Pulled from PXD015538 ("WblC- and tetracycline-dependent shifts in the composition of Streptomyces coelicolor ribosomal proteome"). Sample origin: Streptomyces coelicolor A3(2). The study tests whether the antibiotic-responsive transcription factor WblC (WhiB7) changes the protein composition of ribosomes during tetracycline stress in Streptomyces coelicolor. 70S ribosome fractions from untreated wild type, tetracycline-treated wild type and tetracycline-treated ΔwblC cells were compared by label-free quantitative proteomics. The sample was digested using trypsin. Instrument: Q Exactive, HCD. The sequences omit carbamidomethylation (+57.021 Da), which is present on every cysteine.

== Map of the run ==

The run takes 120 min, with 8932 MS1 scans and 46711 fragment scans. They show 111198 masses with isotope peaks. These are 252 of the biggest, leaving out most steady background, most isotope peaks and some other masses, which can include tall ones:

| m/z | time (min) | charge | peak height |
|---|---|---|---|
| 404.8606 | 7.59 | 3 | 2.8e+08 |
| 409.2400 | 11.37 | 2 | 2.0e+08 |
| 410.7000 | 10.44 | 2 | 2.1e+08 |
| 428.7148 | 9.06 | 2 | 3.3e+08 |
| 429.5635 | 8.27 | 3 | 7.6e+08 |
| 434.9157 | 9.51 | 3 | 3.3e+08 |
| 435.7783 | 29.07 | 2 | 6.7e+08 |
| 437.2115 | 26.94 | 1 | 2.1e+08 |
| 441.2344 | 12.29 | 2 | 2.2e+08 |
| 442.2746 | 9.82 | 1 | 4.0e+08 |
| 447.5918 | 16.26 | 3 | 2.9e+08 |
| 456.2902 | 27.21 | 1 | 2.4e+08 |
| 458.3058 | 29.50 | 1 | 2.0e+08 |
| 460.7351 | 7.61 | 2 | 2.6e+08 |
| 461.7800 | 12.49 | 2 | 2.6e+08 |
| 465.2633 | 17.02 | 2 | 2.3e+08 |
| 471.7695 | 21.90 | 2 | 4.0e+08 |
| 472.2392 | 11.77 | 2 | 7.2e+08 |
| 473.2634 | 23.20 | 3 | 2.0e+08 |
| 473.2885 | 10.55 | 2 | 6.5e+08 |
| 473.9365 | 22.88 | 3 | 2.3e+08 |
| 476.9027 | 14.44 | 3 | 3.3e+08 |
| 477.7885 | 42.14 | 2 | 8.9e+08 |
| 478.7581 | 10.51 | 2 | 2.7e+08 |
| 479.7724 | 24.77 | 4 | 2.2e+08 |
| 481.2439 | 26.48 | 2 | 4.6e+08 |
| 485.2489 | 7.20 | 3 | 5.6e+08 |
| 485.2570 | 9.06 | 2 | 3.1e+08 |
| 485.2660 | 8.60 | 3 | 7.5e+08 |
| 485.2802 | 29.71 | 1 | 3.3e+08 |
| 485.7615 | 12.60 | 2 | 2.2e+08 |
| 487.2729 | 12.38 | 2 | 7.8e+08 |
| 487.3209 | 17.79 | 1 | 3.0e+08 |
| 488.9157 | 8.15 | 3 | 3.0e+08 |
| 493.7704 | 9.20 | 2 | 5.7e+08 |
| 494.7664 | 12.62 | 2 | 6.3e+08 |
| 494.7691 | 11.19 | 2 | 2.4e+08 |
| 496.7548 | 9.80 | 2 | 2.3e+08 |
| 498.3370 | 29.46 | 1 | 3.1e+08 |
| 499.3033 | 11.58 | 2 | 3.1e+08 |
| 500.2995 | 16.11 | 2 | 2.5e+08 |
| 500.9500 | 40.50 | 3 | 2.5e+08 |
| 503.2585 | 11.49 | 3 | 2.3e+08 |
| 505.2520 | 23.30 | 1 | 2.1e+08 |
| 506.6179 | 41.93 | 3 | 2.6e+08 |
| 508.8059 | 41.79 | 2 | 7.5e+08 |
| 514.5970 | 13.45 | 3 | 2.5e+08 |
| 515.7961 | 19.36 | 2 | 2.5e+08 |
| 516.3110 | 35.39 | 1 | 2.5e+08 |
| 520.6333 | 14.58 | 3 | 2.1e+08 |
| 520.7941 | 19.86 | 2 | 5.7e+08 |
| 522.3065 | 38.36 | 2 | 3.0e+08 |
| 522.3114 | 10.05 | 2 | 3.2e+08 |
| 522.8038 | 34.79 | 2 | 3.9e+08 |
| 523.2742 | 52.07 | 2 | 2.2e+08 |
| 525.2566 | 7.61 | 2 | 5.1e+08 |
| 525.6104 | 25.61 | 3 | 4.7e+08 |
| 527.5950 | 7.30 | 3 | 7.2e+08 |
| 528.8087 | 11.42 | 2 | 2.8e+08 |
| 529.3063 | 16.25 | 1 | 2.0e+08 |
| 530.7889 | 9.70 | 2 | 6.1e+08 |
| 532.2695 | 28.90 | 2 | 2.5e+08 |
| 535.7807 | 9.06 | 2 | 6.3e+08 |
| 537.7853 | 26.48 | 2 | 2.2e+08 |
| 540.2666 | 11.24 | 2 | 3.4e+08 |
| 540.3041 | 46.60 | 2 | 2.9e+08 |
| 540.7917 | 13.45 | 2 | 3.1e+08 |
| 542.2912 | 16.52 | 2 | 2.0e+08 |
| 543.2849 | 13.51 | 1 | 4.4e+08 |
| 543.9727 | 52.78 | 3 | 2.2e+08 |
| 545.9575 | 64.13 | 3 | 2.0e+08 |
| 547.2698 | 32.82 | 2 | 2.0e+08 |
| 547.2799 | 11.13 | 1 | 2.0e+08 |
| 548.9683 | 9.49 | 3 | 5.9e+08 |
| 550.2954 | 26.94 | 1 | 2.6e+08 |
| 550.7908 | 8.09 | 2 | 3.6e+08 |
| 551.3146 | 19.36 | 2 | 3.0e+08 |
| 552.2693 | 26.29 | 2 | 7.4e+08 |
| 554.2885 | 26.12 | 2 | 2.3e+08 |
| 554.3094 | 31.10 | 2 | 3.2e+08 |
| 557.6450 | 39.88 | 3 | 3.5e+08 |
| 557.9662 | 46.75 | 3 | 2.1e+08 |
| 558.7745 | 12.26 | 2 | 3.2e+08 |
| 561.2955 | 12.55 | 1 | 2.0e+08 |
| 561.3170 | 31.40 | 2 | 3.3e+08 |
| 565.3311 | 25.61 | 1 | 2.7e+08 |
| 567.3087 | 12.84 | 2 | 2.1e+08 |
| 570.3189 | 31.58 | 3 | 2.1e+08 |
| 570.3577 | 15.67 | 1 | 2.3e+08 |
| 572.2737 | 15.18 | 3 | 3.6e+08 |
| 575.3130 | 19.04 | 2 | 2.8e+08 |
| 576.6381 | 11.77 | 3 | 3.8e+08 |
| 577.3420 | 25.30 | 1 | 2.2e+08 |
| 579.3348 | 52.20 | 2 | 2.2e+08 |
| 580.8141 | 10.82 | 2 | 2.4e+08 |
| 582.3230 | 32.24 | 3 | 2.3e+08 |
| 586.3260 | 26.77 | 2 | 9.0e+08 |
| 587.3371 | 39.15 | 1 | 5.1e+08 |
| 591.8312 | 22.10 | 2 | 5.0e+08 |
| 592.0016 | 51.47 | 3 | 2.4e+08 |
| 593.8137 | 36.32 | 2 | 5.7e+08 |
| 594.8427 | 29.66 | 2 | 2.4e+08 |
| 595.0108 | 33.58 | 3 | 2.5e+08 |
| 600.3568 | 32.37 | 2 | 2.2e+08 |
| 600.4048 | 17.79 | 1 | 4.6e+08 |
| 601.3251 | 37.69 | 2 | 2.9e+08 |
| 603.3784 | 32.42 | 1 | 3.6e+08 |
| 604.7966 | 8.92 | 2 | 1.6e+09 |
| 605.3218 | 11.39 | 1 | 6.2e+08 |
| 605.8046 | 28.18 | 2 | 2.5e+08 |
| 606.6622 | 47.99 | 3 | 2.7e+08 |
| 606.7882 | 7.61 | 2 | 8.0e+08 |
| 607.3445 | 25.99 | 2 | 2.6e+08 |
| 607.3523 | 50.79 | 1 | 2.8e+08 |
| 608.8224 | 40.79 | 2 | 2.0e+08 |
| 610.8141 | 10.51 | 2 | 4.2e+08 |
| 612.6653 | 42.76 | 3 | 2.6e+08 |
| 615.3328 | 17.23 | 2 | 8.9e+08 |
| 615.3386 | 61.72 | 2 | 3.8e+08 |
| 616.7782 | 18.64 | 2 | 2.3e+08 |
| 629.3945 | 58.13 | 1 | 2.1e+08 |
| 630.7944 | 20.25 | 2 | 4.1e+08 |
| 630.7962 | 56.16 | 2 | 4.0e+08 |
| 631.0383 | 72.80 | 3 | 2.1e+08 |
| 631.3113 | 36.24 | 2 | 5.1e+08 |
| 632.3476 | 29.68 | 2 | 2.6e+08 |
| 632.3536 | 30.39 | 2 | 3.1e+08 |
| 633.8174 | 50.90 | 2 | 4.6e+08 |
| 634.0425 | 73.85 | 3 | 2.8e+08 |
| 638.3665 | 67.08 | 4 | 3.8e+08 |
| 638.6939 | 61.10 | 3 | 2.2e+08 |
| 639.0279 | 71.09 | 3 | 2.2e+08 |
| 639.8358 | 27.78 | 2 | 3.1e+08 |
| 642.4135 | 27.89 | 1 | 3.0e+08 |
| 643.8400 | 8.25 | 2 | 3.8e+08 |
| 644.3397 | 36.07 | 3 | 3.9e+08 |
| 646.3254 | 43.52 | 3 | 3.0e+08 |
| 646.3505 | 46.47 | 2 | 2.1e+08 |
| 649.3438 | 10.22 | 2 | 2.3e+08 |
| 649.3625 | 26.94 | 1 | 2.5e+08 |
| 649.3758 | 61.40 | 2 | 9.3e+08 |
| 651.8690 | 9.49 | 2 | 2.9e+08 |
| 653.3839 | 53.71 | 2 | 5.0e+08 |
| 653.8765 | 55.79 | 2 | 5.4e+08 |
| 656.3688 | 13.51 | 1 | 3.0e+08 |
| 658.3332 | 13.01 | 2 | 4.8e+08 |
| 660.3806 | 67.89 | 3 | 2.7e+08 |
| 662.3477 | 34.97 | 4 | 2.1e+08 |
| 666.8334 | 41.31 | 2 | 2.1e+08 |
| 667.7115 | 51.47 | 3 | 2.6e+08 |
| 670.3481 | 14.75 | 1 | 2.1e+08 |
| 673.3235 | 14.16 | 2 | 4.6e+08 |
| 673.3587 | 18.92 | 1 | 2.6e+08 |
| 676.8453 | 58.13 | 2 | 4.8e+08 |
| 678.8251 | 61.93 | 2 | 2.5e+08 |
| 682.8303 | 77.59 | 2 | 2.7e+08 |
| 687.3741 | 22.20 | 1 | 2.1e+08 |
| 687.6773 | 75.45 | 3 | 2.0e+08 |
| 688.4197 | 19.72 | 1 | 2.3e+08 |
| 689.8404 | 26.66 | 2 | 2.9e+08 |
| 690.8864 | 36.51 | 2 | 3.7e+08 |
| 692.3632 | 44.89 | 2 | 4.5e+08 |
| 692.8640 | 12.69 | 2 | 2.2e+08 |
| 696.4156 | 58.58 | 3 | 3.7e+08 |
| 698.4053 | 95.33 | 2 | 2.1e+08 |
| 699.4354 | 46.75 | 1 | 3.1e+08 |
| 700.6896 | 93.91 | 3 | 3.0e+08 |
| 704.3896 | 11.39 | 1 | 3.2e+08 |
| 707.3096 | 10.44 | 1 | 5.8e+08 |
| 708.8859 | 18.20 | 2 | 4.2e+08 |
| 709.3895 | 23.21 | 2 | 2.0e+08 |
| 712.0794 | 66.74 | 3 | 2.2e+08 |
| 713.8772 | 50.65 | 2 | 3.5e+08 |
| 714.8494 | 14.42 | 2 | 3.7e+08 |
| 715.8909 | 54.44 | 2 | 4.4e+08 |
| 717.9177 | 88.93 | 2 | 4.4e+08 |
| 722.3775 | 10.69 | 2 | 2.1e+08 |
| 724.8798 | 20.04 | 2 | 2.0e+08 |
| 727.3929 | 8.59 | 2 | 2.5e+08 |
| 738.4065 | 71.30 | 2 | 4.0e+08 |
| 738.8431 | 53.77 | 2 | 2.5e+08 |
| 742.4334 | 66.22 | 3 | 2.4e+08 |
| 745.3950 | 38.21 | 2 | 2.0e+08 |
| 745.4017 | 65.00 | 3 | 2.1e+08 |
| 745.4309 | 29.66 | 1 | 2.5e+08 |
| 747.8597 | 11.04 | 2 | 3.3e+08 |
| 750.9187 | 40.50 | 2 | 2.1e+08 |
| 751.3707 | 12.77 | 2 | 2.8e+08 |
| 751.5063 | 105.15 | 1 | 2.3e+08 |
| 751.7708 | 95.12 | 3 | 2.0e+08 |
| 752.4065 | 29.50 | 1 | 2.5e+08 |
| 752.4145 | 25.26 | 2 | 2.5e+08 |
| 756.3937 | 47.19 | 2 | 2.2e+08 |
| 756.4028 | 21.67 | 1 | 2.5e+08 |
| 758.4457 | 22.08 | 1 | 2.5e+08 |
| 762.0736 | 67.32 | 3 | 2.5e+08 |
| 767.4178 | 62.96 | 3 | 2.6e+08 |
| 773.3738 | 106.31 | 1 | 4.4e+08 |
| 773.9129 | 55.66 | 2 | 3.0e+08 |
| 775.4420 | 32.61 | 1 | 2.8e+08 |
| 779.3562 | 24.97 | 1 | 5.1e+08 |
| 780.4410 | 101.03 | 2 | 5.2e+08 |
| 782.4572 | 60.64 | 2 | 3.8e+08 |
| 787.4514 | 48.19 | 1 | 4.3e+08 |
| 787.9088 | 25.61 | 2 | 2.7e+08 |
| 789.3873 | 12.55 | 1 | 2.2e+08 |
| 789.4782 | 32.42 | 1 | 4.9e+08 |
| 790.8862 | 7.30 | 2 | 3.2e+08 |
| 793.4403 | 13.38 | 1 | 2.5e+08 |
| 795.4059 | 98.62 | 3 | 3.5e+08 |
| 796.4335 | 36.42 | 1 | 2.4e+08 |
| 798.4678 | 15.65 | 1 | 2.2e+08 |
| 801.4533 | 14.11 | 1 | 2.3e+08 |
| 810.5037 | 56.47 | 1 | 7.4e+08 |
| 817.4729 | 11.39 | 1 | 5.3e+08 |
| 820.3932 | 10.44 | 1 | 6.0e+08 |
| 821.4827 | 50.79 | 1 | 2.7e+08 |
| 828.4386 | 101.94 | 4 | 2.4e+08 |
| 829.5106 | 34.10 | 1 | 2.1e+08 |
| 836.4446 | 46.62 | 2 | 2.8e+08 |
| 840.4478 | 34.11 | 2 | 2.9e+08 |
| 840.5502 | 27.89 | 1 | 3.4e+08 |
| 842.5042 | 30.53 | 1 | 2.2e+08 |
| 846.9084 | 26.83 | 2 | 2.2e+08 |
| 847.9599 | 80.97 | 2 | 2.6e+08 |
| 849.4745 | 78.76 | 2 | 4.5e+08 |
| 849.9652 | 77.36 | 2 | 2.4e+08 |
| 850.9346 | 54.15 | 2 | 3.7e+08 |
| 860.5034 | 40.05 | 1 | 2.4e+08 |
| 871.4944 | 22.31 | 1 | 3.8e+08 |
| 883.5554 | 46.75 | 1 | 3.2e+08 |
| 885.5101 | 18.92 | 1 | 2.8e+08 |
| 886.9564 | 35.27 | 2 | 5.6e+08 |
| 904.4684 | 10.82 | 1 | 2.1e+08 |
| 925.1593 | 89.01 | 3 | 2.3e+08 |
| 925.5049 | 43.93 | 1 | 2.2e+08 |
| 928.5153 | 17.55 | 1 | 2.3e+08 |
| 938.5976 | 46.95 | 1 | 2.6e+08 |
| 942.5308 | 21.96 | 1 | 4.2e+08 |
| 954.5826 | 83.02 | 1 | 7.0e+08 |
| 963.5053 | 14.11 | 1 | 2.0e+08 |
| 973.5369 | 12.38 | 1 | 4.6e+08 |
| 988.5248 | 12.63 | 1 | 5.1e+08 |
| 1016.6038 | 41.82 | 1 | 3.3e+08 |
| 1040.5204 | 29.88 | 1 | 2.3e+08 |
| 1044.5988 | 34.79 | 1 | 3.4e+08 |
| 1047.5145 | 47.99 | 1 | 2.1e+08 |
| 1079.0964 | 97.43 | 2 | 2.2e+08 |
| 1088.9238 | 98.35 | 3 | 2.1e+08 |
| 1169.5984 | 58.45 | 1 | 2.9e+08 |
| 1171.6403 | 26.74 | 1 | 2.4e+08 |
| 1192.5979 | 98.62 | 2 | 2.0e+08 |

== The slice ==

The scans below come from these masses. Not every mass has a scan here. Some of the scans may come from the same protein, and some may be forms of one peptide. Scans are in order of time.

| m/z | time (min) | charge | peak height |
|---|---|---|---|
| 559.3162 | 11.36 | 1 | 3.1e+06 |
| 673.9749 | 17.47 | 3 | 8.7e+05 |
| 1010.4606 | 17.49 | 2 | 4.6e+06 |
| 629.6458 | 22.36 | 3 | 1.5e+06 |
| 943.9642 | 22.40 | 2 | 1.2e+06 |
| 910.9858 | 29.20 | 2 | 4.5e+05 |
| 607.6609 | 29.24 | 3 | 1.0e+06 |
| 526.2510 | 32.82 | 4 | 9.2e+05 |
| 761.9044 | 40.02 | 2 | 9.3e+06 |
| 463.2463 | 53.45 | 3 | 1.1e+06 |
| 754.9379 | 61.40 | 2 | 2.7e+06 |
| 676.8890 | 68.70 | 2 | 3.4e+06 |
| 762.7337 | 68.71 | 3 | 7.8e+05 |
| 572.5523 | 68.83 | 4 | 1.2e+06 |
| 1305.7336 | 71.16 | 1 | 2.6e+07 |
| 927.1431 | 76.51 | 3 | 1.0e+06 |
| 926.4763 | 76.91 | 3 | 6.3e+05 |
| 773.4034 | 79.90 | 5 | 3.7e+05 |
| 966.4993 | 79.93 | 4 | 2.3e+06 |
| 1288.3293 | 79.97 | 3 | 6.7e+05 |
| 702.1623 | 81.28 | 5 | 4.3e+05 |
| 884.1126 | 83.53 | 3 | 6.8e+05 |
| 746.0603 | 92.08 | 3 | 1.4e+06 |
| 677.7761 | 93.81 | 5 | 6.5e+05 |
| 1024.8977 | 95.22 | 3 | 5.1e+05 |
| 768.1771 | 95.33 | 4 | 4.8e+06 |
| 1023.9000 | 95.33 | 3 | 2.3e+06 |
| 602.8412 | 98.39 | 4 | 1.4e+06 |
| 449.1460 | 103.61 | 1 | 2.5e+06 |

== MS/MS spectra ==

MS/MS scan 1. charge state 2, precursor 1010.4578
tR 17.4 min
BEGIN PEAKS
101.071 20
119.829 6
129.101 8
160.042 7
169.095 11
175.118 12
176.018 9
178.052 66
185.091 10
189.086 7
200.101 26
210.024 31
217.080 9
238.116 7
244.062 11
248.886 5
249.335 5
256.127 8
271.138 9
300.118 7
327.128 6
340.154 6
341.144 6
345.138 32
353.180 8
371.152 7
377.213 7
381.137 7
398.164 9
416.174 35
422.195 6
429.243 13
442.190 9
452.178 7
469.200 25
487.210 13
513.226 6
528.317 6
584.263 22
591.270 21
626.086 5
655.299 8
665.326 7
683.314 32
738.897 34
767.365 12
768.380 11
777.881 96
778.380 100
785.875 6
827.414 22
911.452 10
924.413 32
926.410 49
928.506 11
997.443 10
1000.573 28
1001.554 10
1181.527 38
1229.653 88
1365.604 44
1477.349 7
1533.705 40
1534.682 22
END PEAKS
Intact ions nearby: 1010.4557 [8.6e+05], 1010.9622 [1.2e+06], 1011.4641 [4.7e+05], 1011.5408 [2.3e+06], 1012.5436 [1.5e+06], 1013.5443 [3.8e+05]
What each peak is: y1 +R at 175.118; y3 +TT at 377.213; y8 at 926.410; y9 +A at 997.443; y11 +PS at 1181.527; y11(2+) at 591.270; y13(2+) +PS at 683.314; y15 +PA at 1533.705; y15(2+) at 767.365; b2 +SE at 217.080; b3 +Q at 345.138; b4 +A at 416.174; b5 +A at 487.210; b6 +P at 584.263; b7 +A at 655.299; b15 at 1365.604; b3-H2O at 327.128; b4-H2O at 398.164; b5-H2O at 469.200; a2 at 189.086; internal-APS-H2O at 238.116; internal-APS at 256.127; internal-QAA at 271.138; internal-PAPS at 353.180; immonium Q at 101.071
Putative peptide: SEQAAPAPSPSAPSSYDTTR
Posterior probability: 0.99
Source protein: Dihydrolipoamide acetyltransferase component of pyruvate dehydrogenase complex (bkdC1, Q9XA62)

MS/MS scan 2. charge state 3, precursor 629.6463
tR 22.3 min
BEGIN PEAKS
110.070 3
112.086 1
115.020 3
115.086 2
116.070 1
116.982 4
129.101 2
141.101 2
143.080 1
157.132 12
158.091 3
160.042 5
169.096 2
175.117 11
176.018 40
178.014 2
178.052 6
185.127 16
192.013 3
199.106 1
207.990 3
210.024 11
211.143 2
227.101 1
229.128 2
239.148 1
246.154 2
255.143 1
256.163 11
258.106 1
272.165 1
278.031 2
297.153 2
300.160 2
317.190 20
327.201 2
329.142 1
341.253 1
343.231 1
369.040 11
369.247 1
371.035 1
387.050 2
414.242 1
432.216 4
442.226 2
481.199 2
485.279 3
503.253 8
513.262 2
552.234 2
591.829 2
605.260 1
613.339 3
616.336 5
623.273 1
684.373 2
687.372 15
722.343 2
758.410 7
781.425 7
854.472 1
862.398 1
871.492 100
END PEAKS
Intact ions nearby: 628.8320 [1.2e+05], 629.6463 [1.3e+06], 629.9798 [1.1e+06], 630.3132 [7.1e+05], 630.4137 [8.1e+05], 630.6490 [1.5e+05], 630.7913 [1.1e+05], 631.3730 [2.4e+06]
What each peak is: y1 +R at 175.117; y4 +AAP at 414.242; y5 +A at 485.279; y6 +Q at 613.339; y7 +A at 684.373; y8 +P at 781.425; b4 at 481.199; b5 +A at 552.234; b6 +A at 623.273; b7 +V at 722.343; y1-NH3 at 158.091; y2-NH3 at 255.143; b6-H2O at 605.260; b9-H2O at 862.398; immonium H at 110.070; immonium R-NH3 at 112.086
Putative peptide: EDVHAAVSAPEPAQAAAPR
Posterior probability: 0.90
Source protein: Dihydrolipoamide acetyltransferase component of pyruvate dehydrogenase complex (bkdC1, Q9XA62)

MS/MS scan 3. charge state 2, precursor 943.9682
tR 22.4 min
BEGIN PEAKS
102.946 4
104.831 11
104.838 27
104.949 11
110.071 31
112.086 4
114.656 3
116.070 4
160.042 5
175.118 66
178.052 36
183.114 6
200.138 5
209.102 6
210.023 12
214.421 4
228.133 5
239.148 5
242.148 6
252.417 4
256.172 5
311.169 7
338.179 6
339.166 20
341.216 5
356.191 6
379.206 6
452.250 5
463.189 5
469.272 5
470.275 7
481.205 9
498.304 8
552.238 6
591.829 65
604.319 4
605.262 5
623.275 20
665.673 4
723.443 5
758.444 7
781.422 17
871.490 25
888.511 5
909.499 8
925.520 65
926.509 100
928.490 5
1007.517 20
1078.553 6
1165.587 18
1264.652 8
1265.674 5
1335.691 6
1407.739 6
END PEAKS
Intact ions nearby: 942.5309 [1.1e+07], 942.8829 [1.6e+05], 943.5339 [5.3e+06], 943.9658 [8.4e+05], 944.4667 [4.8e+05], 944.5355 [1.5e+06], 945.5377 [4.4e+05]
Same neutral mass as scan 2, in a different charge state and at about the same time. Recurring here: scan 2's b4, b5, b6, y1 and y8.
What each peak is: y1 +R at 175.118; y8 at 781.422; y10 +PE at 1007.517; y11 +A at 1078.553; y12 +S at 1165.587; y13 +V at 1264.652; y14 +A at 1335.691; b4 at 481.205; b5 +A at 552.238; b6 +A at 623.275; b4-H2O at 463.189; b6-H2O at 605.262; internal-AAV at 242.148; internal-AAAP at 311.169; internal-VHAA at 379.206; immonium H at 110.071; immonium R-NH3 at 112.086
Putative peptide: EDVHAAVSAPEPAQAAAPR
Posterior probability: 0.90
Source protein: Dihydrolipoamide acetyltransferase component of pyruvate dehydrogenase complex (bkdC1, Q9XA62)

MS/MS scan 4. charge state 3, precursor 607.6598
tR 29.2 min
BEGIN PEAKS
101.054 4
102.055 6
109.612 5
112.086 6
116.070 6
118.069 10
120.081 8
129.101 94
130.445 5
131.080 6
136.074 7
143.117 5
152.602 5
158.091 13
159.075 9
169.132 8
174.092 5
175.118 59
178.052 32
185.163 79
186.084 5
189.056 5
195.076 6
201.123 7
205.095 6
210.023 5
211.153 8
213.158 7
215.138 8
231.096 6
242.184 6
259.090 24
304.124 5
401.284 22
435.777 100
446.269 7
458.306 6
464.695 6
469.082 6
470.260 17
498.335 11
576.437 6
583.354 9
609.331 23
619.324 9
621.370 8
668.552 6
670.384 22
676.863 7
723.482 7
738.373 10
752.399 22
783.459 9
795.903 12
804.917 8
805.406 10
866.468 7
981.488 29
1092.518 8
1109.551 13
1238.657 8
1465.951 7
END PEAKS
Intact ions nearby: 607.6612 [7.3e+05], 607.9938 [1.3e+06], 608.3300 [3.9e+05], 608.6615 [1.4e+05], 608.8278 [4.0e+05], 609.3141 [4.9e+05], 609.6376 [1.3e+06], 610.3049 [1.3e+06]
What each peak is: y1 +R at 175.118; y4 +TGL at 446.269; y5 +Y at 609.331; y6 +E at 738.373; y7 +K at 866.468; y8 +D at 981.488; y9 +Q at 1109.551; y10(2+) +K at 619.324; b2 +LV at 213.158; y1-NH3 at 158.091; y9-NH3 at 1092.518; y13-H2O(2+) at 795.903; a2 at 185.163; immonium E at 102.055; immonium R-NH3 at 112.086; immonium Y at 136.074
Putative peptide: LVEELKQDKEYTGLR
Posterior probability: 0.99
Source protein: Dihydrolipoamide acetyltransferase component of pyruvate dehydrogenase complex (bkdC1, Q9XA62)

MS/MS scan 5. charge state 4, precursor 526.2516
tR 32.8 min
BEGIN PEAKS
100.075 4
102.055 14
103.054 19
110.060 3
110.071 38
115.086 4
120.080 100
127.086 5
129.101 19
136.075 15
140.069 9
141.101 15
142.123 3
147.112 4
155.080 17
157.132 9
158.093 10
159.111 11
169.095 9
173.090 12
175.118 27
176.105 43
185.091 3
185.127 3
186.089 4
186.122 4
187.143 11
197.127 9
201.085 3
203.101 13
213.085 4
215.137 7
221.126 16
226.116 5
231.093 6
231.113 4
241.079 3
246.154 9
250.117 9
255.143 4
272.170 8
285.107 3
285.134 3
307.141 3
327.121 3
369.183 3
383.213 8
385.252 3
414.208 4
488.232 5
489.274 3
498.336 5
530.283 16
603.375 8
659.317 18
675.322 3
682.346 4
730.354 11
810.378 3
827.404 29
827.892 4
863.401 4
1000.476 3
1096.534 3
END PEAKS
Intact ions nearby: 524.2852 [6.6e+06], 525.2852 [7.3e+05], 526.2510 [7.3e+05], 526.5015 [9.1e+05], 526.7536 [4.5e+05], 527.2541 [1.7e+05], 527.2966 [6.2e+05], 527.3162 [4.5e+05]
What each peak is: y1 +R at 175.118; y2 +A at 246.154; y3 +H at 383.213; y4 +F at 530.283; y5 +E at 659.317; y6 +A at 730.354; y7 +P at 827.404; y7(2+) at 414.208; y1-NH3 at 158.093; y7-NH3 at 810.378; b2-H2O at 231.113; a2 at 221.126; internal-AP-CO at 141.101; internal-AP at 169.095; internal-EA-CO at 173.090; internal-PD-CO at 185.091; internal-EA at 201.085; internal-PD at 213.085; internal-FH at 285.134; internal-PDR at 369.183; immonium E at 102.055; immonium H at 110.071; immonium F at 120.080
Putative peptide: FTEAPDRLESEPAEFHAR
Posterior probability: 0.90
Source protein: Thymidylate kinase (tmk, Q9X908)

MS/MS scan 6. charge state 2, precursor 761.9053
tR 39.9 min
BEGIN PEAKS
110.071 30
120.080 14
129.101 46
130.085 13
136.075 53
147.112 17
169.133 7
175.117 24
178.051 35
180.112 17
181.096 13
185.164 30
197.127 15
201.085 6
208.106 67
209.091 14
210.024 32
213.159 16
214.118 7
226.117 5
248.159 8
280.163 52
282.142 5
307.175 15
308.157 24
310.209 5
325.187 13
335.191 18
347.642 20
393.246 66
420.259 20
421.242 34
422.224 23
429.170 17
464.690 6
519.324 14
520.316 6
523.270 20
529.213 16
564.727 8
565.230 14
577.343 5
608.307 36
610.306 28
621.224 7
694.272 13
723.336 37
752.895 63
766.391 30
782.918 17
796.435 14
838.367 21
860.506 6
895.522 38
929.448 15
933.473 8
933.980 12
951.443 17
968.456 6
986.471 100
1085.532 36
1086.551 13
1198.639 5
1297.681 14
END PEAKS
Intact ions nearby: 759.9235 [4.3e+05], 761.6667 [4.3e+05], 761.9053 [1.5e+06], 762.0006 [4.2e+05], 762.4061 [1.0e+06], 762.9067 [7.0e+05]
What each peak is: y1 +K at 147.112; y2 +T at 248.159; y3 +S at 335.191; y4 +S at 422.224; y5 +T at 523.270; y6 +S at 610.306; y8 +GV at 766.391; y9 +Y at 929.448; y10 +G at 986.471; y11 +V at 1085.532; y12 +L at 1198.639; y13 +V at 1297.681; b2 +QP at 226.117; b3 +V at 325.187; y1-H2O at 129.101; y1-NH3 at 130.085; y10-H2O at 968.456; b2-H2O at 208.106; b2-NH3 at 209.091; b3-H2O at 307.175; b3-NH3 at 308.157; b4-H2O at 420.259; b4-NH3 at 421.242; b5-H2O at 519.324; b5-NH3 at 520.316; b8-H2O at 796.435; precursor-H2O(2+) at 752.895; internal-PV-CO at 169.133; internal-VL-CO at 185.164; internal-PV at 197.127; internal-VL at 213.159; internal-PVL at 310.209; immonium Y at 136.075
Putative peptide: QPVLVGYGVSTSSTK
Posterior probability: 0.99
Source protein: Dihydrolipoamide acetyltransferase component of pyruvate dehydrogenase complex (bkdC1, Q9XA62)

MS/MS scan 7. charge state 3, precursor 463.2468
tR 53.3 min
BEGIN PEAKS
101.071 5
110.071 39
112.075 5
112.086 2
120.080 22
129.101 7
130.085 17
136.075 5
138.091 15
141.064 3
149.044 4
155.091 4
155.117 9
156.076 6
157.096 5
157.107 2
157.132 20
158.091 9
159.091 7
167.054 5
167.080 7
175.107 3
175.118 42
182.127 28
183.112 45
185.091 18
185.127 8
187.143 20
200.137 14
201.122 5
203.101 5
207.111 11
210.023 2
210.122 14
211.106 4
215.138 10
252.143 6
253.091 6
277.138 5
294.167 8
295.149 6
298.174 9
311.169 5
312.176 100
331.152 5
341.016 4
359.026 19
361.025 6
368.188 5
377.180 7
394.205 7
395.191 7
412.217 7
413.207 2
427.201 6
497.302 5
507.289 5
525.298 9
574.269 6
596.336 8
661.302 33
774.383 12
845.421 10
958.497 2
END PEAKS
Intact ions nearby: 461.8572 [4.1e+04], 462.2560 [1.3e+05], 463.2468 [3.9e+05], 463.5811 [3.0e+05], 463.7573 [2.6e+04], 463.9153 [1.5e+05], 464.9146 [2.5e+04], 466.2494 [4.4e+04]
What each peak is: y1 +R at 175.118; y2 +H at 312.176; y3 +D at 427.201; y4 +F at 574.269; y5 +S at 661.302; y5(2+) at 331.152; y6 +L at 774.383; y7 +A at 845.421; y8 +L at 958.497; y1-H2O at 157.107; y1-NH3 at 158.091; y2-H2O at 294.167; y2-NH3 at 295.149; b2-H2O at 210.122; b2-NH3 at 211.106; b3-H2O at 311.169; b4-H2O at 412.217; b5-H2O at 525.298; b6-H2O at 596.336; a1 at 101.071; a2 at 200.137; internal-LA-CO at 157.132; internal-TT-CO at 175.107; internal-VT-H2O at 183.112; internal-TT-H2O at 185.091; internal-LA at 185.127; internal-TL-CO at 187.143; internal-VT at 201.122; internal-TT at 203.101; internal-TL at 215.138; internal-DH at 253.091; immonium H at 110.071; immonium R-NH3 at 112.086; immonium F at 120.080
Putative peptide: QVTTLALSFDHR
Posterior probability: 0.99
Source protein: Dihydrolipoamide acetyltransferase component of pyruvate dehydrogenase complex (bkdC1, Q9XA62)

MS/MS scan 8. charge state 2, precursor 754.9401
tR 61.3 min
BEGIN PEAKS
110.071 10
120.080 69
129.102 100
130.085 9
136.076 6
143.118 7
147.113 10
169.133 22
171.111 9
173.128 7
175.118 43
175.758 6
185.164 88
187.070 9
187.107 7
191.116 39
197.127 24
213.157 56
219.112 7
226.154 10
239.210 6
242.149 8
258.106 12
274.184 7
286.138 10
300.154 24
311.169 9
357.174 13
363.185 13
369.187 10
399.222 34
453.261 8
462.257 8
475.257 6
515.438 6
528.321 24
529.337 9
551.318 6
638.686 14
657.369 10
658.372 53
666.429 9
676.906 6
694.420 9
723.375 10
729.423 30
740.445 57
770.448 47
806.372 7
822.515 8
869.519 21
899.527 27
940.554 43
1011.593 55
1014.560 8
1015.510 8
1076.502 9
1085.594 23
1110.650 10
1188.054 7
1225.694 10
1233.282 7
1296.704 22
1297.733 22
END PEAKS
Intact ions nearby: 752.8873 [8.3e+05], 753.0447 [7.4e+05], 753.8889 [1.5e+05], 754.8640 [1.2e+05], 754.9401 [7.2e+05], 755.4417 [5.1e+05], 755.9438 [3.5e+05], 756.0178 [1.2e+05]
What each peak is: y1 +R at 175.118; y4 +QPK at 528.321; y5 +E at 657.369; y6 +L at 770.448; y7 +V at 869.519; y8 +A at 940.554; y9 +A at 1011.593; y10 +V at 1110.650; y11 +D at 1225.694; y12 +A at 1296.704; b2 +VL at 213.157; b4 +AD at 399.222; b6-H2O at 551.318; a2 at 185.164; internal-VAA at 242.149; internal-ADV at 286.138; internal-LAD at 300.154; internal-ADVA at 357.174
Putative peptide: VLADVAAVLEQPKR
Posterior probability: 0.99
Source protein: Dihydrolipoamide acetyltransferase component of pyruvate dehydrogenase complex (bkdC1, Q9XA62)

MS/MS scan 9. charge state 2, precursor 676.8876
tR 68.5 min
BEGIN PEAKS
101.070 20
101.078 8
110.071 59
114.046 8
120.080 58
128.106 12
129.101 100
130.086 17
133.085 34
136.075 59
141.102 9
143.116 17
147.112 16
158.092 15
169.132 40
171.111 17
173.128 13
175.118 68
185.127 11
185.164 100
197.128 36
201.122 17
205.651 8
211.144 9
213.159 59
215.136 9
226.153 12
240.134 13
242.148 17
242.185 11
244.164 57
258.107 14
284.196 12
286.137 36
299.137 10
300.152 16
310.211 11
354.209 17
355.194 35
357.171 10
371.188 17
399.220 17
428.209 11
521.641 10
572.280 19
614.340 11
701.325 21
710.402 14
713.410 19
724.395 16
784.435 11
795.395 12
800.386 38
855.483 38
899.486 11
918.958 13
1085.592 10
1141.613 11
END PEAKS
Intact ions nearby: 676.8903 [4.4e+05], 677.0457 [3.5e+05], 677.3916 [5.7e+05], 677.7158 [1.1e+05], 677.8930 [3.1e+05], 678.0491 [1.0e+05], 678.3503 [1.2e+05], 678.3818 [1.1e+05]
Relative to scan 8, this peptide measures about 156.11 Da lighter. Recurring here: that scan's b2 and b4. Shifted by that mass: scan 8's y6 to 614.340 (y5 here), y7 to 713.410 (y6 here), y8 to 784.435 (y7 here), y9 to 855.483 (y8 here).
What each peak is: y1 +K at 147.112; y2 +P at 244.164; y5 +LEQ at 614.340; y6 +V at 713.410; y7 +A at 784.435; y8 +A at 855.483; b2 +VL at 213.159; b3 +A at 284.196; b4 +D at 399.220; y1-H2O at 129.101; y1-NH3 at 130.086; y2-H2O at 226.153; y3-H2O at 354.209; y3-NH3 at 355.194; a2 at 185.164; internal-VAA at 242.148; internal-ADV at 286.137; internal-LAD at 300.152; internal-ADVA at 357.171; internal-LEQ at 371.188; immonium Q at 101.070
Putative peptide: VLADVAAVLEQPK
Posterior probability: 0.99
Source protein: Dihydrolipoamide acetyltransferase component of pyruvate dehydrogenase complex (bkdC1, Q9XA62)

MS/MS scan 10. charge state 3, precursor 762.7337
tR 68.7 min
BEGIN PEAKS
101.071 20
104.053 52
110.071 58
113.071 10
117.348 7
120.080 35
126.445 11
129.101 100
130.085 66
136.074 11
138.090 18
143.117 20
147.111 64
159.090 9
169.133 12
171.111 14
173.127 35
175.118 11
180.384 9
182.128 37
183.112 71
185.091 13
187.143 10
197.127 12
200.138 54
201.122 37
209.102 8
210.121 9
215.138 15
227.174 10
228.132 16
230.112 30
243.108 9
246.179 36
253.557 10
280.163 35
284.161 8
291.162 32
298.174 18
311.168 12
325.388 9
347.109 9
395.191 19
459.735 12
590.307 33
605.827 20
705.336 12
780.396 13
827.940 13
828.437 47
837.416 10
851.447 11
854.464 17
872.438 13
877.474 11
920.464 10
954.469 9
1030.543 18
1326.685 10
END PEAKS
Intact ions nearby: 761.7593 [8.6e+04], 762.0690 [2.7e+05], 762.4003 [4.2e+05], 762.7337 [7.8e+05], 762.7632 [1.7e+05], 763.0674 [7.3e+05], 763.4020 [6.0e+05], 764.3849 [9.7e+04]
What each peak is: y1 +K at 147.111; y3 +GS at 291.162; y6 +GEL at 590.307; y7 +D at 705.336; y11(2+) at 605.827; y14(2+) +SFD at 780.396; y16(2+) +AL at 872.438; b2 +QV at 228.132; b16(2+) at 877.474; y1-H2O at 129.101; y1-NH3 at 130.085; y15-H2O(2+) at 827.940; y15-NH3(2+) at 828.437; y17-NH3(2+) at 920.464; b2-H2O at 210.121; b3-H2O at 311.168; a1 at 101.071; a2 at 200.138; immonium H at 110.071; immonium F at 120.080
Putative peptide: QVTTLALSFDHRLVDGELGSK
Posterior probability: 0.90
Source protein: Dihydrolipoamide acetyltransferase component of pyruvate dehydrogenase complex (bkdC1, Q9XA62)

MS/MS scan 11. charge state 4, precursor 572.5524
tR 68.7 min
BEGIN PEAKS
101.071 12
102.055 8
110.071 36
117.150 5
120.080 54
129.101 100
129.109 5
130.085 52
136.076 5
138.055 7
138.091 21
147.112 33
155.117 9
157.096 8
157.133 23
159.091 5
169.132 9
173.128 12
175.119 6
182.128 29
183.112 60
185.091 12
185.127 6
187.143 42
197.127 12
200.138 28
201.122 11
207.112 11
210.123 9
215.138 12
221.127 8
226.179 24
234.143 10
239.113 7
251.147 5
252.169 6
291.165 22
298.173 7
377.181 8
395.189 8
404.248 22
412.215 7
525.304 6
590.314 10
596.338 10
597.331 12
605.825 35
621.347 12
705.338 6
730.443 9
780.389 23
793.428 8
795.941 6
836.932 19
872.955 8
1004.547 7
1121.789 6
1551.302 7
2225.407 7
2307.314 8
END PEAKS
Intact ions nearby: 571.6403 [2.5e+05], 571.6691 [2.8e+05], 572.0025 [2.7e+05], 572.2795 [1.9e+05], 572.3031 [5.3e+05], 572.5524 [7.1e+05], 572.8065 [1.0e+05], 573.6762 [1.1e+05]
What each peak is: y1 +K at 147.112; y2 +S at 234.143; y3 +G at 291.165; y4 +L at 404.248; y6 +GE at 590.314; y7 +D at 705.338; y11(2+) at 605.825; y14(2+) +SFD at 780.389; y15(2+) +L at 836.932; y1-H2O at 129.101; y1-NH3 at 130.085; b2-H2O at 210.123; b4-H2O at 412.215; b5-H2O at 525.304; b6-H2O at 596.338; a1 at 101.071; a2 at 200.138; internal-LA-CO at 157.133; internal-VT-CO at 173.128; internal-VT-H2O at 183.112; internal-LA at 185.127; internal-TL-CO at 187.143; internal-TL-H2O at 197.127; internal-VT at 201.122; internal-TL at 215.138; immonium E at 102.055; immonium H at 110.071; immonium F at 120.080
Putative peptide: QVTTLALSFDHRLVDGELGSK picked at isotope +1
Posterior probability: 0.90
Source protein: Dihydrolipoamide acetyltransferase component of pyruvate dehydrogenase complex (bkdC1, Q9XA62)

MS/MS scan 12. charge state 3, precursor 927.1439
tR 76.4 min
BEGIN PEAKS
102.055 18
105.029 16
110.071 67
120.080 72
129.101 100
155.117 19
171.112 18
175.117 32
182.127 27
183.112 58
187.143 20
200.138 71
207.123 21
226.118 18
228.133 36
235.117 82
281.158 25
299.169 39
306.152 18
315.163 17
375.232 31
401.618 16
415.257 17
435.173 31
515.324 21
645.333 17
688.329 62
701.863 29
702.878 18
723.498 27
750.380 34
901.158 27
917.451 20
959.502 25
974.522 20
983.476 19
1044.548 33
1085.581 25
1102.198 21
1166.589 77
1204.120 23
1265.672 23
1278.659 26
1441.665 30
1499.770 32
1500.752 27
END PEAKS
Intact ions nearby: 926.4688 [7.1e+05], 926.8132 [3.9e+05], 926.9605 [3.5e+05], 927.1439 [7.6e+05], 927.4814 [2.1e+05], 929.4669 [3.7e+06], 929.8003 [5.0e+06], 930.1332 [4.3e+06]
What each peak is: y1 +R at 175.117; y3 +VT at 375.232; y10 at 1166.589; y11 +V at 1265.672; y12(2+) +H at 701.863; y13 +P at 1499.770; y13(2+) at 750.380; b2 +KA at 200.138; b7 at 645.333; b11 at 959.502; b14 +FTA at 1278.659; b2-H2O at 182.127; b2-NH3 at 183.112; internal-PH-CO at 207.123; internal-PH at 235.117; internal-APH at 306.152; internal-ATAA at 315.163; immonium E at 102.055; immonium H at 110.071; immonium F at 120.080
Putative peptide: KATAAAMVGSAFTAPHVTEFVTVDVTR picked at isotope +2
Posterior probability: 0.90
Source protein: Dihydrolipoamide acetyltransferase component of pyruvate dehydrogenase complex (bkdC1, Q9XA62)

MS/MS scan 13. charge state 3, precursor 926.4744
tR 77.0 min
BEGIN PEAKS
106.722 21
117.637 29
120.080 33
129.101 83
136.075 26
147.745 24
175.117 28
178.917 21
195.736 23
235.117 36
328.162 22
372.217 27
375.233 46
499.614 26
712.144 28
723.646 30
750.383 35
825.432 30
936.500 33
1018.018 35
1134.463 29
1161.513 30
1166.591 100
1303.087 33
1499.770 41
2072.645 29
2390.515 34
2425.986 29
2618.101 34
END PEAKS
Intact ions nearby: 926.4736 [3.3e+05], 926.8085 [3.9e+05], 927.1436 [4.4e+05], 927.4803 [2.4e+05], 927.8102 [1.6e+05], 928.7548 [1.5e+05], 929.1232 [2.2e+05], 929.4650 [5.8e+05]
What each peak is: y1 +R at 175.117; y3 +VT at 375.233; y8 at 936.500; y10 +TE at 1166.591; y13 +PHV at 1499.770; y13(2+) at 750.383; b4 at 372.217; immonium F at 120.080
Putative peptide: KATAAAMVGSAFTAPHVTEFVTVDVTR
Posterior probability: 0.60
Source protein: Dihydrolipoamide acetyltransferase component of pyruvate dehydrogenase complex (bkdC1, Q9XA62), if the peptide is right

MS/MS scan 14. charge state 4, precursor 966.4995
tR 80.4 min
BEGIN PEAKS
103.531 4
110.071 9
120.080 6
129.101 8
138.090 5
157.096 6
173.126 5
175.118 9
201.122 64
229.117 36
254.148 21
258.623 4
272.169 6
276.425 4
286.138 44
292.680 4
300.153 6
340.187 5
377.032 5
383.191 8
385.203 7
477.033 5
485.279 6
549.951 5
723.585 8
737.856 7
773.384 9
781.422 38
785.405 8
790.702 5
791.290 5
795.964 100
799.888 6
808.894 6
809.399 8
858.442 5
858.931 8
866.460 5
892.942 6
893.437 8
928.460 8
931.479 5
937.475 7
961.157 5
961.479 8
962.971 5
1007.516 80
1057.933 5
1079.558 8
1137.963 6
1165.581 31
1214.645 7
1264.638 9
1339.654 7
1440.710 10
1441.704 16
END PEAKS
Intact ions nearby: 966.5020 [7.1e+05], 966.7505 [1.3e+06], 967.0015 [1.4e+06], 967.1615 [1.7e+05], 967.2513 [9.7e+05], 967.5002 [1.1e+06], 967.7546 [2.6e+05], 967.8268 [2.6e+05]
Against scan 3, this peptide measures about 1976.05 Da heavier. The peaks in common include scan 3's y1, y8, y10 and y12.
What each peak is: y1 +R at 175.118; y2 +P at 272.169; y5 +AAA at 485.279; y8 +PAQ at 781.422; y10 +PE at 1007.516; y12 +SA at 1165.581; y28(3+) at 928.460; y29(2+) +P at 1440.710; b2 +DL at 229.117; b3 +G at 286.138; b4 +V at 385.203; b8 at 785.405; b25(2+) at 1264.638; y9-NH3 at 893.437; y27-H2O(2+) at 1339.654; b9-H2O at 866.460; a2 at 201.122; internal-GV-CO at 129.101; internal-GV at 157.096; internal-DLA at 300.153; internal-PDGI at 383.191; immonium H at 110.071
Putative peptide: DLGVDLATVVPSGPDGIITREDVHAAVSAPEPAQAAAPR
Posterior probability: 0.90
Source protein: Dihydrolipoamide acetyltransferase component of pyruvate dehydrogenase complex (bkdC1, Q9XA62)

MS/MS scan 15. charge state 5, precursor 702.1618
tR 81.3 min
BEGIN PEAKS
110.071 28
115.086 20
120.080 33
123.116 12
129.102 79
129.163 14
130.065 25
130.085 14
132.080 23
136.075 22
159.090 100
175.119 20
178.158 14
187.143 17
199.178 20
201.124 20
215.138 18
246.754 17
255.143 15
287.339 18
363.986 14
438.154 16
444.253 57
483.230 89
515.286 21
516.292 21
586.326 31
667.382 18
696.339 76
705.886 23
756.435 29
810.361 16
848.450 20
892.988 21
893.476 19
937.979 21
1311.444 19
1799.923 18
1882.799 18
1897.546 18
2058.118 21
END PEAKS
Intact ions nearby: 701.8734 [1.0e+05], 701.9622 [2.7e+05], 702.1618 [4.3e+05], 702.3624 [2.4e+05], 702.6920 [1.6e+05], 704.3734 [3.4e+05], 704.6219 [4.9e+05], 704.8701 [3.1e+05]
What each peak is: y1 +R at 175.119; y4 +ATP at 444.253; y5 +A at 515.286; y6 +A at 586.326; y8 +GI at 756.435; b4 at 483.230; b6 +VN at 696.339; y2-NH3 at 255.143; immonium H at 110.071; immonium Y at 136.075; immonium W at 159.090; y5 isotope at 516.292
Putative peptide: RNPDVNASWDEAAQEIVVKHYVNLGIAAATPR picked at isotope +2
Posterior probability: 0.55
Source protein: Dihydrolipoamide acetyltransferase component of pyruvate dehydrogenase complex (bkdC1, Q9XA62), if the peptide is right

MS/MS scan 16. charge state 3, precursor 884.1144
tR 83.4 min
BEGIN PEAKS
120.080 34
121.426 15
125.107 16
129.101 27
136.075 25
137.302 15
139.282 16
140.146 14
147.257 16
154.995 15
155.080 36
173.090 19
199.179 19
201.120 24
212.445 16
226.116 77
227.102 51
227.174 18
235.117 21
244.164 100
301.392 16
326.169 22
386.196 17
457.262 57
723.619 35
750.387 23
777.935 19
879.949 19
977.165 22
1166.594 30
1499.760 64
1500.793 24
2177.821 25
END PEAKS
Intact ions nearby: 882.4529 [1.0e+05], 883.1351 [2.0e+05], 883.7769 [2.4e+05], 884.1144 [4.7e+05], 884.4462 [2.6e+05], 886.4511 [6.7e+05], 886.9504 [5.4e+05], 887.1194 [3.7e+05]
What each peak is: y10 at 1166.594; y13 +PHV at 1499.760; y13(2+) at 750.387; b2 +AT at 173.090; b5 +AAA at 386.196; b2-H2O at 155.080; b3-H2O at 226.116; immonium F at 120.080
Putative peptide: ATAAAMVGSAFTAPHVTEFVTVDVTR picked at isotope +1
Posterior probability: 0.60
Source protein: Dihydrolipoamide acetyltransferase component of pyruvate dehydrogenase complex (bkdC1, Q9XA62), if the peptide is right

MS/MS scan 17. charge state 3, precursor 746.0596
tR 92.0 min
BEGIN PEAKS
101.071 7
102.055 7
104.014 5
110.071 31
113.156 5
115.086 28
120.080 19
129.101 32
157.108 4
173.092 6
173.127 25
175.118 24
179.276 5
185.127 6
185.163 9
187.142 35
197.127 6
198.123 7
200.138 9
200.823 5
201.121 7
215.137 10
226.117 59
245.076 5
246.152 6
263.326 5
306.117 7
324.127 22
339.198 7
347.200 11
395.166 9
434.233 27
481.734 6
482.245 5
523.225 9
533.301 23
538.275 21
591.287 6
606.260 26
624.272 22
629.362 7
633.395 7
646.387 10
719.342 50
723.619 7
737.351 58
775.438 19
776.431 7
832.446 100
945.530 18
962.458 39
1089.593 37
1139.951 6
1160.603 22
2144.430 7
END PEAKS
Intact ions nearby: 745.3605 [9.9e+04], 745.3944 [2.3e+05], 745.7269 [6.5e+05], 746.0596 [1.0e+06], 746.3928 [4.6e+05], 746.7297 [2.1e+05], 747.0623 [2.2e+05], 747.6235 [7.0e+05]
What each peak is: y1 +R at 175.118; y2 +A at 246.152; y3 +T at 347.200; y4 +S at 434.233; y5 +V at 533.301; y6 +L at 646.387; y8 +GE at 832.446; y9 +L at 945.530; y11 +GS at 1089.593; y12 +A at 1160.603; b3 +DAH at 324.127; b4 +A at 395.166; b5 +Q at 523.225; b6 +T at 624.272; b7 +L at 737.351; b9 +PQ at 962.458; b9(2+) at 481.734; b10(2+) +L at 538.275; y1-H2O at 157.108; y6-NH3 at 629.362; b3-H2O at 306.117; b6-H2O at 606.260; b7-H2O at 719.342; internal-TA at 173.092; internal-SL-CO at 173.127; internal-LA at 185.127; internal-TL-CO at 187.142; internal-TL-H2O at 197.127; internal-PQ-CO at 198.123; internal-SL at 201.121; internal-TL at 215.137; internal-PQ at 226.117; internal-LPQ at 339.198; immonium Q at 101.071; immonium E at 102.055; immonium H at 110.071
Putative peptide: DAHAQTLPQLAGSLGELVSTAR picked at isotope +1
Posterior probability: 0.99
Source protein: Dihydrolipoamide acetyltransferase component of pyruvate dehydrogenase complex (bkdC1, Q9XA62)

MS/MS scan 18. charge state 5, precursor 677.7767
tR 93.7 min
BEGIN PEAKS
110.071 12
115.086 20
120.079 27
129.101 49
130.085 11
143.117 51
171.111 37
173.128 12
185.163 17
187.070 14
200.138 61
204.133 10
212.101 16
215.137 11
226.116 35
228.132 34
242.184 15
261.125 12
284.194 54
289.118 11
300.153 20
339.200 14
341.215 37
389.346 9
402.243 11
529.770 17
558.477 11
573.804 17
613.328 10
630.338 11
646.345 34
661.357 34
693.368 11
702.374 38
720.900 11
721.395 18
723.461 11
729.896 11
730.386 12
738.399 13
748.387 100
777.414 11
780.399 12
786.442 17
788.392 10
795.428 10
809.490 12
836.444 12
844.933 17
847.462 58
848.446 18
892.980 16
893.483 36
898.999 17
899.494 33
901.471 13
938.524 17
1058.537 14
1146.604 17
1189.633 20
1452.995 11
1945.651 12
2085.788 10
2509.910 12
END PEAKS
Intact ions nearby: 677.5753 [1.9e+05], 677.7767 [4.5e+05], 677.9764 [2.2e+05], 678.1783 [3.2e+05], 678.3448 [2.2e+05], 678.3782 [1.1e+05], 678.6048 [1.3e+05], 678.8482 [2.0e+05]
What each peak is: y2 +GK at 204.133; y6 at 661.357; y7 +S at 748.387; y8 +V at 847.462; y11 +GEL at 1146.604; y11(2+) at 573.804; y14(2+) +GSL at 702.374; b2 +GL at 171.111; b3 +I at 284.194; b14(2+) at 729.896; b15(2+) +L at 786.442; b17(2+) +PQ at 898.999; y1-H2O at 129.101; y1-NH3 at 130.085; y14-H2O(2+) at 693.368; b14-H2O(2+) at 720.900; a2 at 143.117; internal-LGE at 300.153; internal-LPQ at 339.200; immonium H at 110.071; b17(2+) isotope at 899.494
Putative peptide: GLIVPNIKDAHAQTLPQLAGSLGELVSTAREGK picked at isotope +1
Posterior probability: 0.90
Source protein: Dihydrolipoamide acetyltransferase component of pyruvate dehydrogenase complex (bkdC1, Q9XA62)

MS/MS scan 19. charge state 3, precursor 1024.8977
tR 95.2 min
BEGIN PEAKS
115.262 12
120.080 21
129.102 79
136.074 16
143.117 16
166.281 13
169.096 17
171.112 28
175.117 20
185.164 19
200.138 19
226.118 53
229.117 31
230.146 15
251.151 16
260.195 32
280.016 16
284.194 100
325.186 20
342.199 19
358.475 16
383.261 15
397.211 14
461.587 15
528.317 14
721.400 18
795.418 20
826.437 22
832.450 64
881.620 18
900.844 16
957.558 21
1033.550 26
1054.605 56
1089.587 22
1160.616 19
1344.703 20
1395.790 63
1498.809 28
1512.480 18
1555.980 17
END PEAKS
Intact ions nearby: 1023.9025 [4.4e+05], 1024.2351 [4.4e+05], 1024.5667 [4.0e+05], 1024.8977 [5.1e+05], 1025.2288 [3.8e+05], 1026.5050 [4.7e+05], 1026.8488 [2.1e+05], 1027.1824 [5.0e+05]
What each peak is: y1 +R at 175.117; y8 at 832.450; y11 +GSL at 1089.587; y12 +A at 1160.616; y15 +PQL at 1498.809; y26(2+) at 1344.703; b2 +GL at 171.112; b3 +I at 284.194; b4 +V at 383.261; a2 at 143.117; internal-ELV at 342.199
Putative peptide: GLIVPN[Deamidated]IKDAHAQTLPQLAGSLGELVSTAR picked at isotope +2
Posterior probability: 0.65
Next best: GLIVPNIKDAHAQ[Deamidated]TLPQLAGSLGELVSTAR picked at isotope +2 - 0.20
Source protein: Dihydrolipoamide acetyltransferase component of pyruvate dehydrogenase complex (bkdC1, Q9XA62)

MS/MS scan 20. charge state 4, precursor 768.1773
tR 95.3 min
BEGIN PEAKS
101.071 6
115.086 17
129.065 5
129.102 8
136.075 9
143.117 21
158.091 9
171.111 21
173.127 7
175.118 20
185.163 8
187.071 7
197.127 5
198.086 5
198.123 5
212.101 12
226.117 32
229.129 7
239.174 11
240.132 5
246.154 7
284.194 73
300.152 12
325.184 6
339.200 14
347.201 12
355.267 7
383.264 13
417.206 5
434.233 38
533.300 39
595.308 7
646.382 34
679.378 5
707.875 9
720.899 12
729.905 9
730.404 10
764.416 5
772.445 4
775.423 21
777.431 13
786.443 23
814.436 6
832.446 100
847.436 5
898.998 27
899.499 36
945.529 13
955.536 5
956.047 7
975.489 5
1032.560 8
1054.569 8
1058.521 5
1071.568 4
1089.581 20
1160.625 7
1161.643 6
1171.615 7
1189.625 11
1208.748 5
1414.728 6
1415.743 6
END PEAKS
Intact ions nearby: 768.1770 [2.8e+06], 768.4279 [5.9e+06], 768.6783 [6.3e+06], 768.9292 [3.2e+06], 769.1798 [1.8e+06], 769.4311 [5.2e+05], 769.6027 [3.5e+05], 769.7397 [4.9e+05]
What each peak is: y1 +R at 175.118; y2 +A at 246.154; y3 +T at 347.201; y4 +S at 434.233; y5 +V at 533.300; y6 +L at 646.382; y7 +E at 775.423; y8 +G at 832.446; y9 +L at 945.529; y10 +S at 1032.560; y11 +G at 1089.581; y12 +A at 1160.625; b2 +GL at 171.111; b3 +I at 284.194; b4 +V at 383.264; b13(2+) at 679.378; b14(2+) +T at 729.905; b15(2+) +L at 786.443; b17(2+) +PQ at 898.998; b18(2+) +L at 955.536; y1-NH3 at 158.091; y2-NH3 at 229.129; y4-NH3 at 417.206; y8-H2O at 814.436; y11-H2O at 1071.568; b14-H2O(2+) at 720.899; b15-H2O(2+) at 777.431; b21-NH3(2+) at 1054.569; a2 at 143.117; a4 at 355.267; internal-AG at 129.065; internal-DA at 187.071; internal-VP at 197.127; internal-PQ-CO at 198.123; internal-PN at 212.101; internal-PQ at 226.117; internal-LGE at 300.152; internal-PNI at 325.184; internal-LPQ at 339.200; immonium Q at 101.071; b14(2+) isotope at 730.404; b17(2+) isotope at 899.499
Putative peptide: GLIVPNIKDAHAQTLPQLAGSLGELVSTAR
Posterior probability: 0.99
Source protein: Dihydrolipoamide acetyltransferase component of pyruvate dehydrogenase complex (bkdC1, Q9XA62)

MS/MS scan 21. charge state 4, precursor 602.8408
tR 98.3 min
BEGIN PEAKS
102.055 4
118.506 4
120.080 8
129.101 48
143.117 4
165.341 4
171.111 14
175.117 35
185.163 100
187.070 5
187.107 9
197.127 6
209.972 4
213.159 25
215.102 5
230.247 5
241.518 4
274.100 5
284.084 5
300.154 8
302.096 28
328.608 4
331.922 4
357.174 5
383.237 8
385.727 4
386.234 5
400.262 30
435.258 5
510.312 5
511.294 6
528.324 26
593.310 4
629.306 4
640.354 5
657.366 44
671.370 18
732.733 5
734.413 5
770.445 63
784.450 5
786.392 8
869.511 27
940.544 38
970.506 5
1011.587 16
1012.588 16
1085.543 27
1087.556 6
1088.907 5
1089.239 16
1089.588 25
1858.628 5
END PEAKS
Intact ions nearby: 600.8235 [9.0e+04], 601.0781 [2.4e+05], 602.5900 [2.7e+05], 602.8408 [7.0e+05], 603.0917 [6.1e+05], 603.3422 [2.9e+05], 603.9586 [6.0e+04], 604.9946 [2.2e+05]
What each peak is: y1 +R at 175.117; y3 +PK at 400.262; y4 +Q at 528.324; y5 +E at 657.366; y6 +L at 770.445; y6(2+) at 385.727; y7 +V at 869.511; y7(2+) at 435.258; y8 +A at 940.544; y9 +A at 1011.587; b2 +LV at 213.159; b15(2+) at 734.413; y3-NH3 at 383.237; y4-H2O at 510.312; y4-NH3 at 511.294; y5-NH3 at 640.354; y21-NH3(2+) at 1089.588; a2 at 185.163; internal-LG-CO at 143.117; internal-LG at 171.111; internal-GE at 187.070; internal-VD-CO at 187.107; internal-VD at 215.102; internal-DGE-H2O at 284.084; internal-GEL at 300.154; internal-DGE at 302.096; internal-GELG at 357.174; internal-LGSK at 386.234; immonium E at 102.055; y9 isotope at 1012.588
Putative peptide: LVDGELGSKVLADVAAVLEQPKR picked at isotope +1
Posterior probability: 0.90
Source protein: Dihydrolipoamide acetyltransferase component of pyruvate dehydrogenase complex (bkdC1, Q9XA62)

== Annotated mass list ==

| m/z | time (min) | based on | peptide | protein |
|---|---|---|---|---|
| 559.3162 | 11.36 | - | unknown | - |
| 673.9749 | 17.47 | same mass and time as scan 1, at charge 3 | SEQAAPAPSPSAPSSYDTTR | bkdC1 |
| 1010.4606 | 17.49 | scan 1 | SEQAAPAPSPSAPSSYDTTR | bkdC1 |
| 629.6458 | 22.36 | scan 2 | EDVHAAVSAPEPAQAAAPR | bkdC1 |
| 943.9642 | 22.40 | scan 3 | EDVHAAVSAPEPAQAAAPR | bkdC1 |
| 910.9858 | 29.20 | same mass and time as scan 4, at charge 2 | LVEELKQDKEYTGLR | bkdC1 |
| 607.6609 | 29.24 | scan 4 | LVEELKQDKEYTGLR | bkdC1 |
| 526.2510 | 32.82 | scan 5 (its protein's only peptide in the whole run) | FTEAPDRLESEPAEFHAR | tmk (rests on one peptide) |
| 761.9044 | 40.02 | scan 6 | QPVLVGYGVSTSSTK | bkdC1 |
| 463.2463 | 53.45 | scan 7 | QVTTLALSFDHR | bkdC1 |
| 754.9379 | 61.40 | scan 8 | VLADVAAVLEQPKR | bkdC1 |
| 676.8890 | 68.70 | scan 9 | VLADVAAVLEQPK | bkdC1 |
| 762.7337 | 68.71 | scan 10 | QVTTLALSFDHRLVDGELGSK | bkdC1 |
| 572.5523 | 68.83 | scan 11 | QVTTLALSFDHRLVDGELGSK picked at isotope +1 | bkdC1 |
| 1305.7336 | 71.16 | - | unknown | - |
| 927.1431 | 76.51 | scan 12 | KATAAAMVGSAFTAPHVTEFVTVDVTR picked at isotope +2 | bkdC1 |
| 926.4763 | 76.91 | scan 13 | KATAAAMVGSAFTAPHVTEFVTVDVTR (uncertain) | bkdC1, if the peptide is right |
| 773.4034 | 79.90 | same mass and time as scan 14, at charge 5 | DLGVDLATVVPSGPDGIITREDVHAAVSAPEPAQAAAPR | bkdC1 |
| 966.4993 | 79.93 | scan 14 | DLGVDLATVVPSGPDGIITREDVHAAVSAPEPAQAAAPR | bkdC1 |
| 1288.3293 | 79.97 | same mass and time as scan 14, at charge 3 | DLGVDLATVVPSGPDGIITREDVHAAVSAPEPAQAAAPR | bkdC1 |
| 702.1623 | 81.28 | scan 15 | RNPDVNASWDEAAQEIVVKHYVNLGIAAATPR picked at isotope +2 (uncertain) | bkdC1, if the peptide is right |
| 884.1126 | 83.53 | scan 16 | ATAAAMVGSAFTAPHVTEFVTVDVTR picked at isotope +1 (uncertain) | bkdC1, if the peptide is right |
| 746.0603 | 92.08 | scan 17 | DAHAQTLPQLAGSLGELVSTAR picked at isotope +1 | bkdC1 |
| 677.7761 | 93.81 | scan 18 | GLIVPNIKDAHAQTLPQLAGSLGELVSTAREGK picked at isotope +1 | bkdC1 |
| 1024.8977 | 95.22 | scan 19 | GLIVPN[Deamidated]IKDAHAQTLPQLAGSLGELVSTAR picked at isotope +2 (uncertain) | bkdC1 |
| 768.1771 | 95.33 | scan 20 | GLIVPNIKDAHAQTLPQLAGSLGELVSTAR | bkdC1 |
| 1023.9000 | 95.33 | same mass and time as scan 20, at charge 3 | GLIVPNIKDAHAQTLPQLAGSLGELVSTAR | bkdC1 |
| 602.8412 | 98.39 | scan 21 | LVDGELGSKVLADVAAVLEQPKR picked at isotope +1 | bkdC1 |
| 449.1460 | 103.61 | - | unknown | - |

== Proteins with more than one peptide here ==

- Scans 1, 2, 3, 4, 6, 7, 8, 9, 10, 11, 12, 14, 17, 18, 19, 20 and 21: 14 peptides of Dihydrolipoamide acetyltransferase component of pyruvate dehydrogenase complex (bkdC1, Q9XA62). These scans cover residues 107-121, 180-238, 249-275, 279-293, 342-374 and 430-464 of its 469 residues. Scans 13, 15 and 16 may belong here too.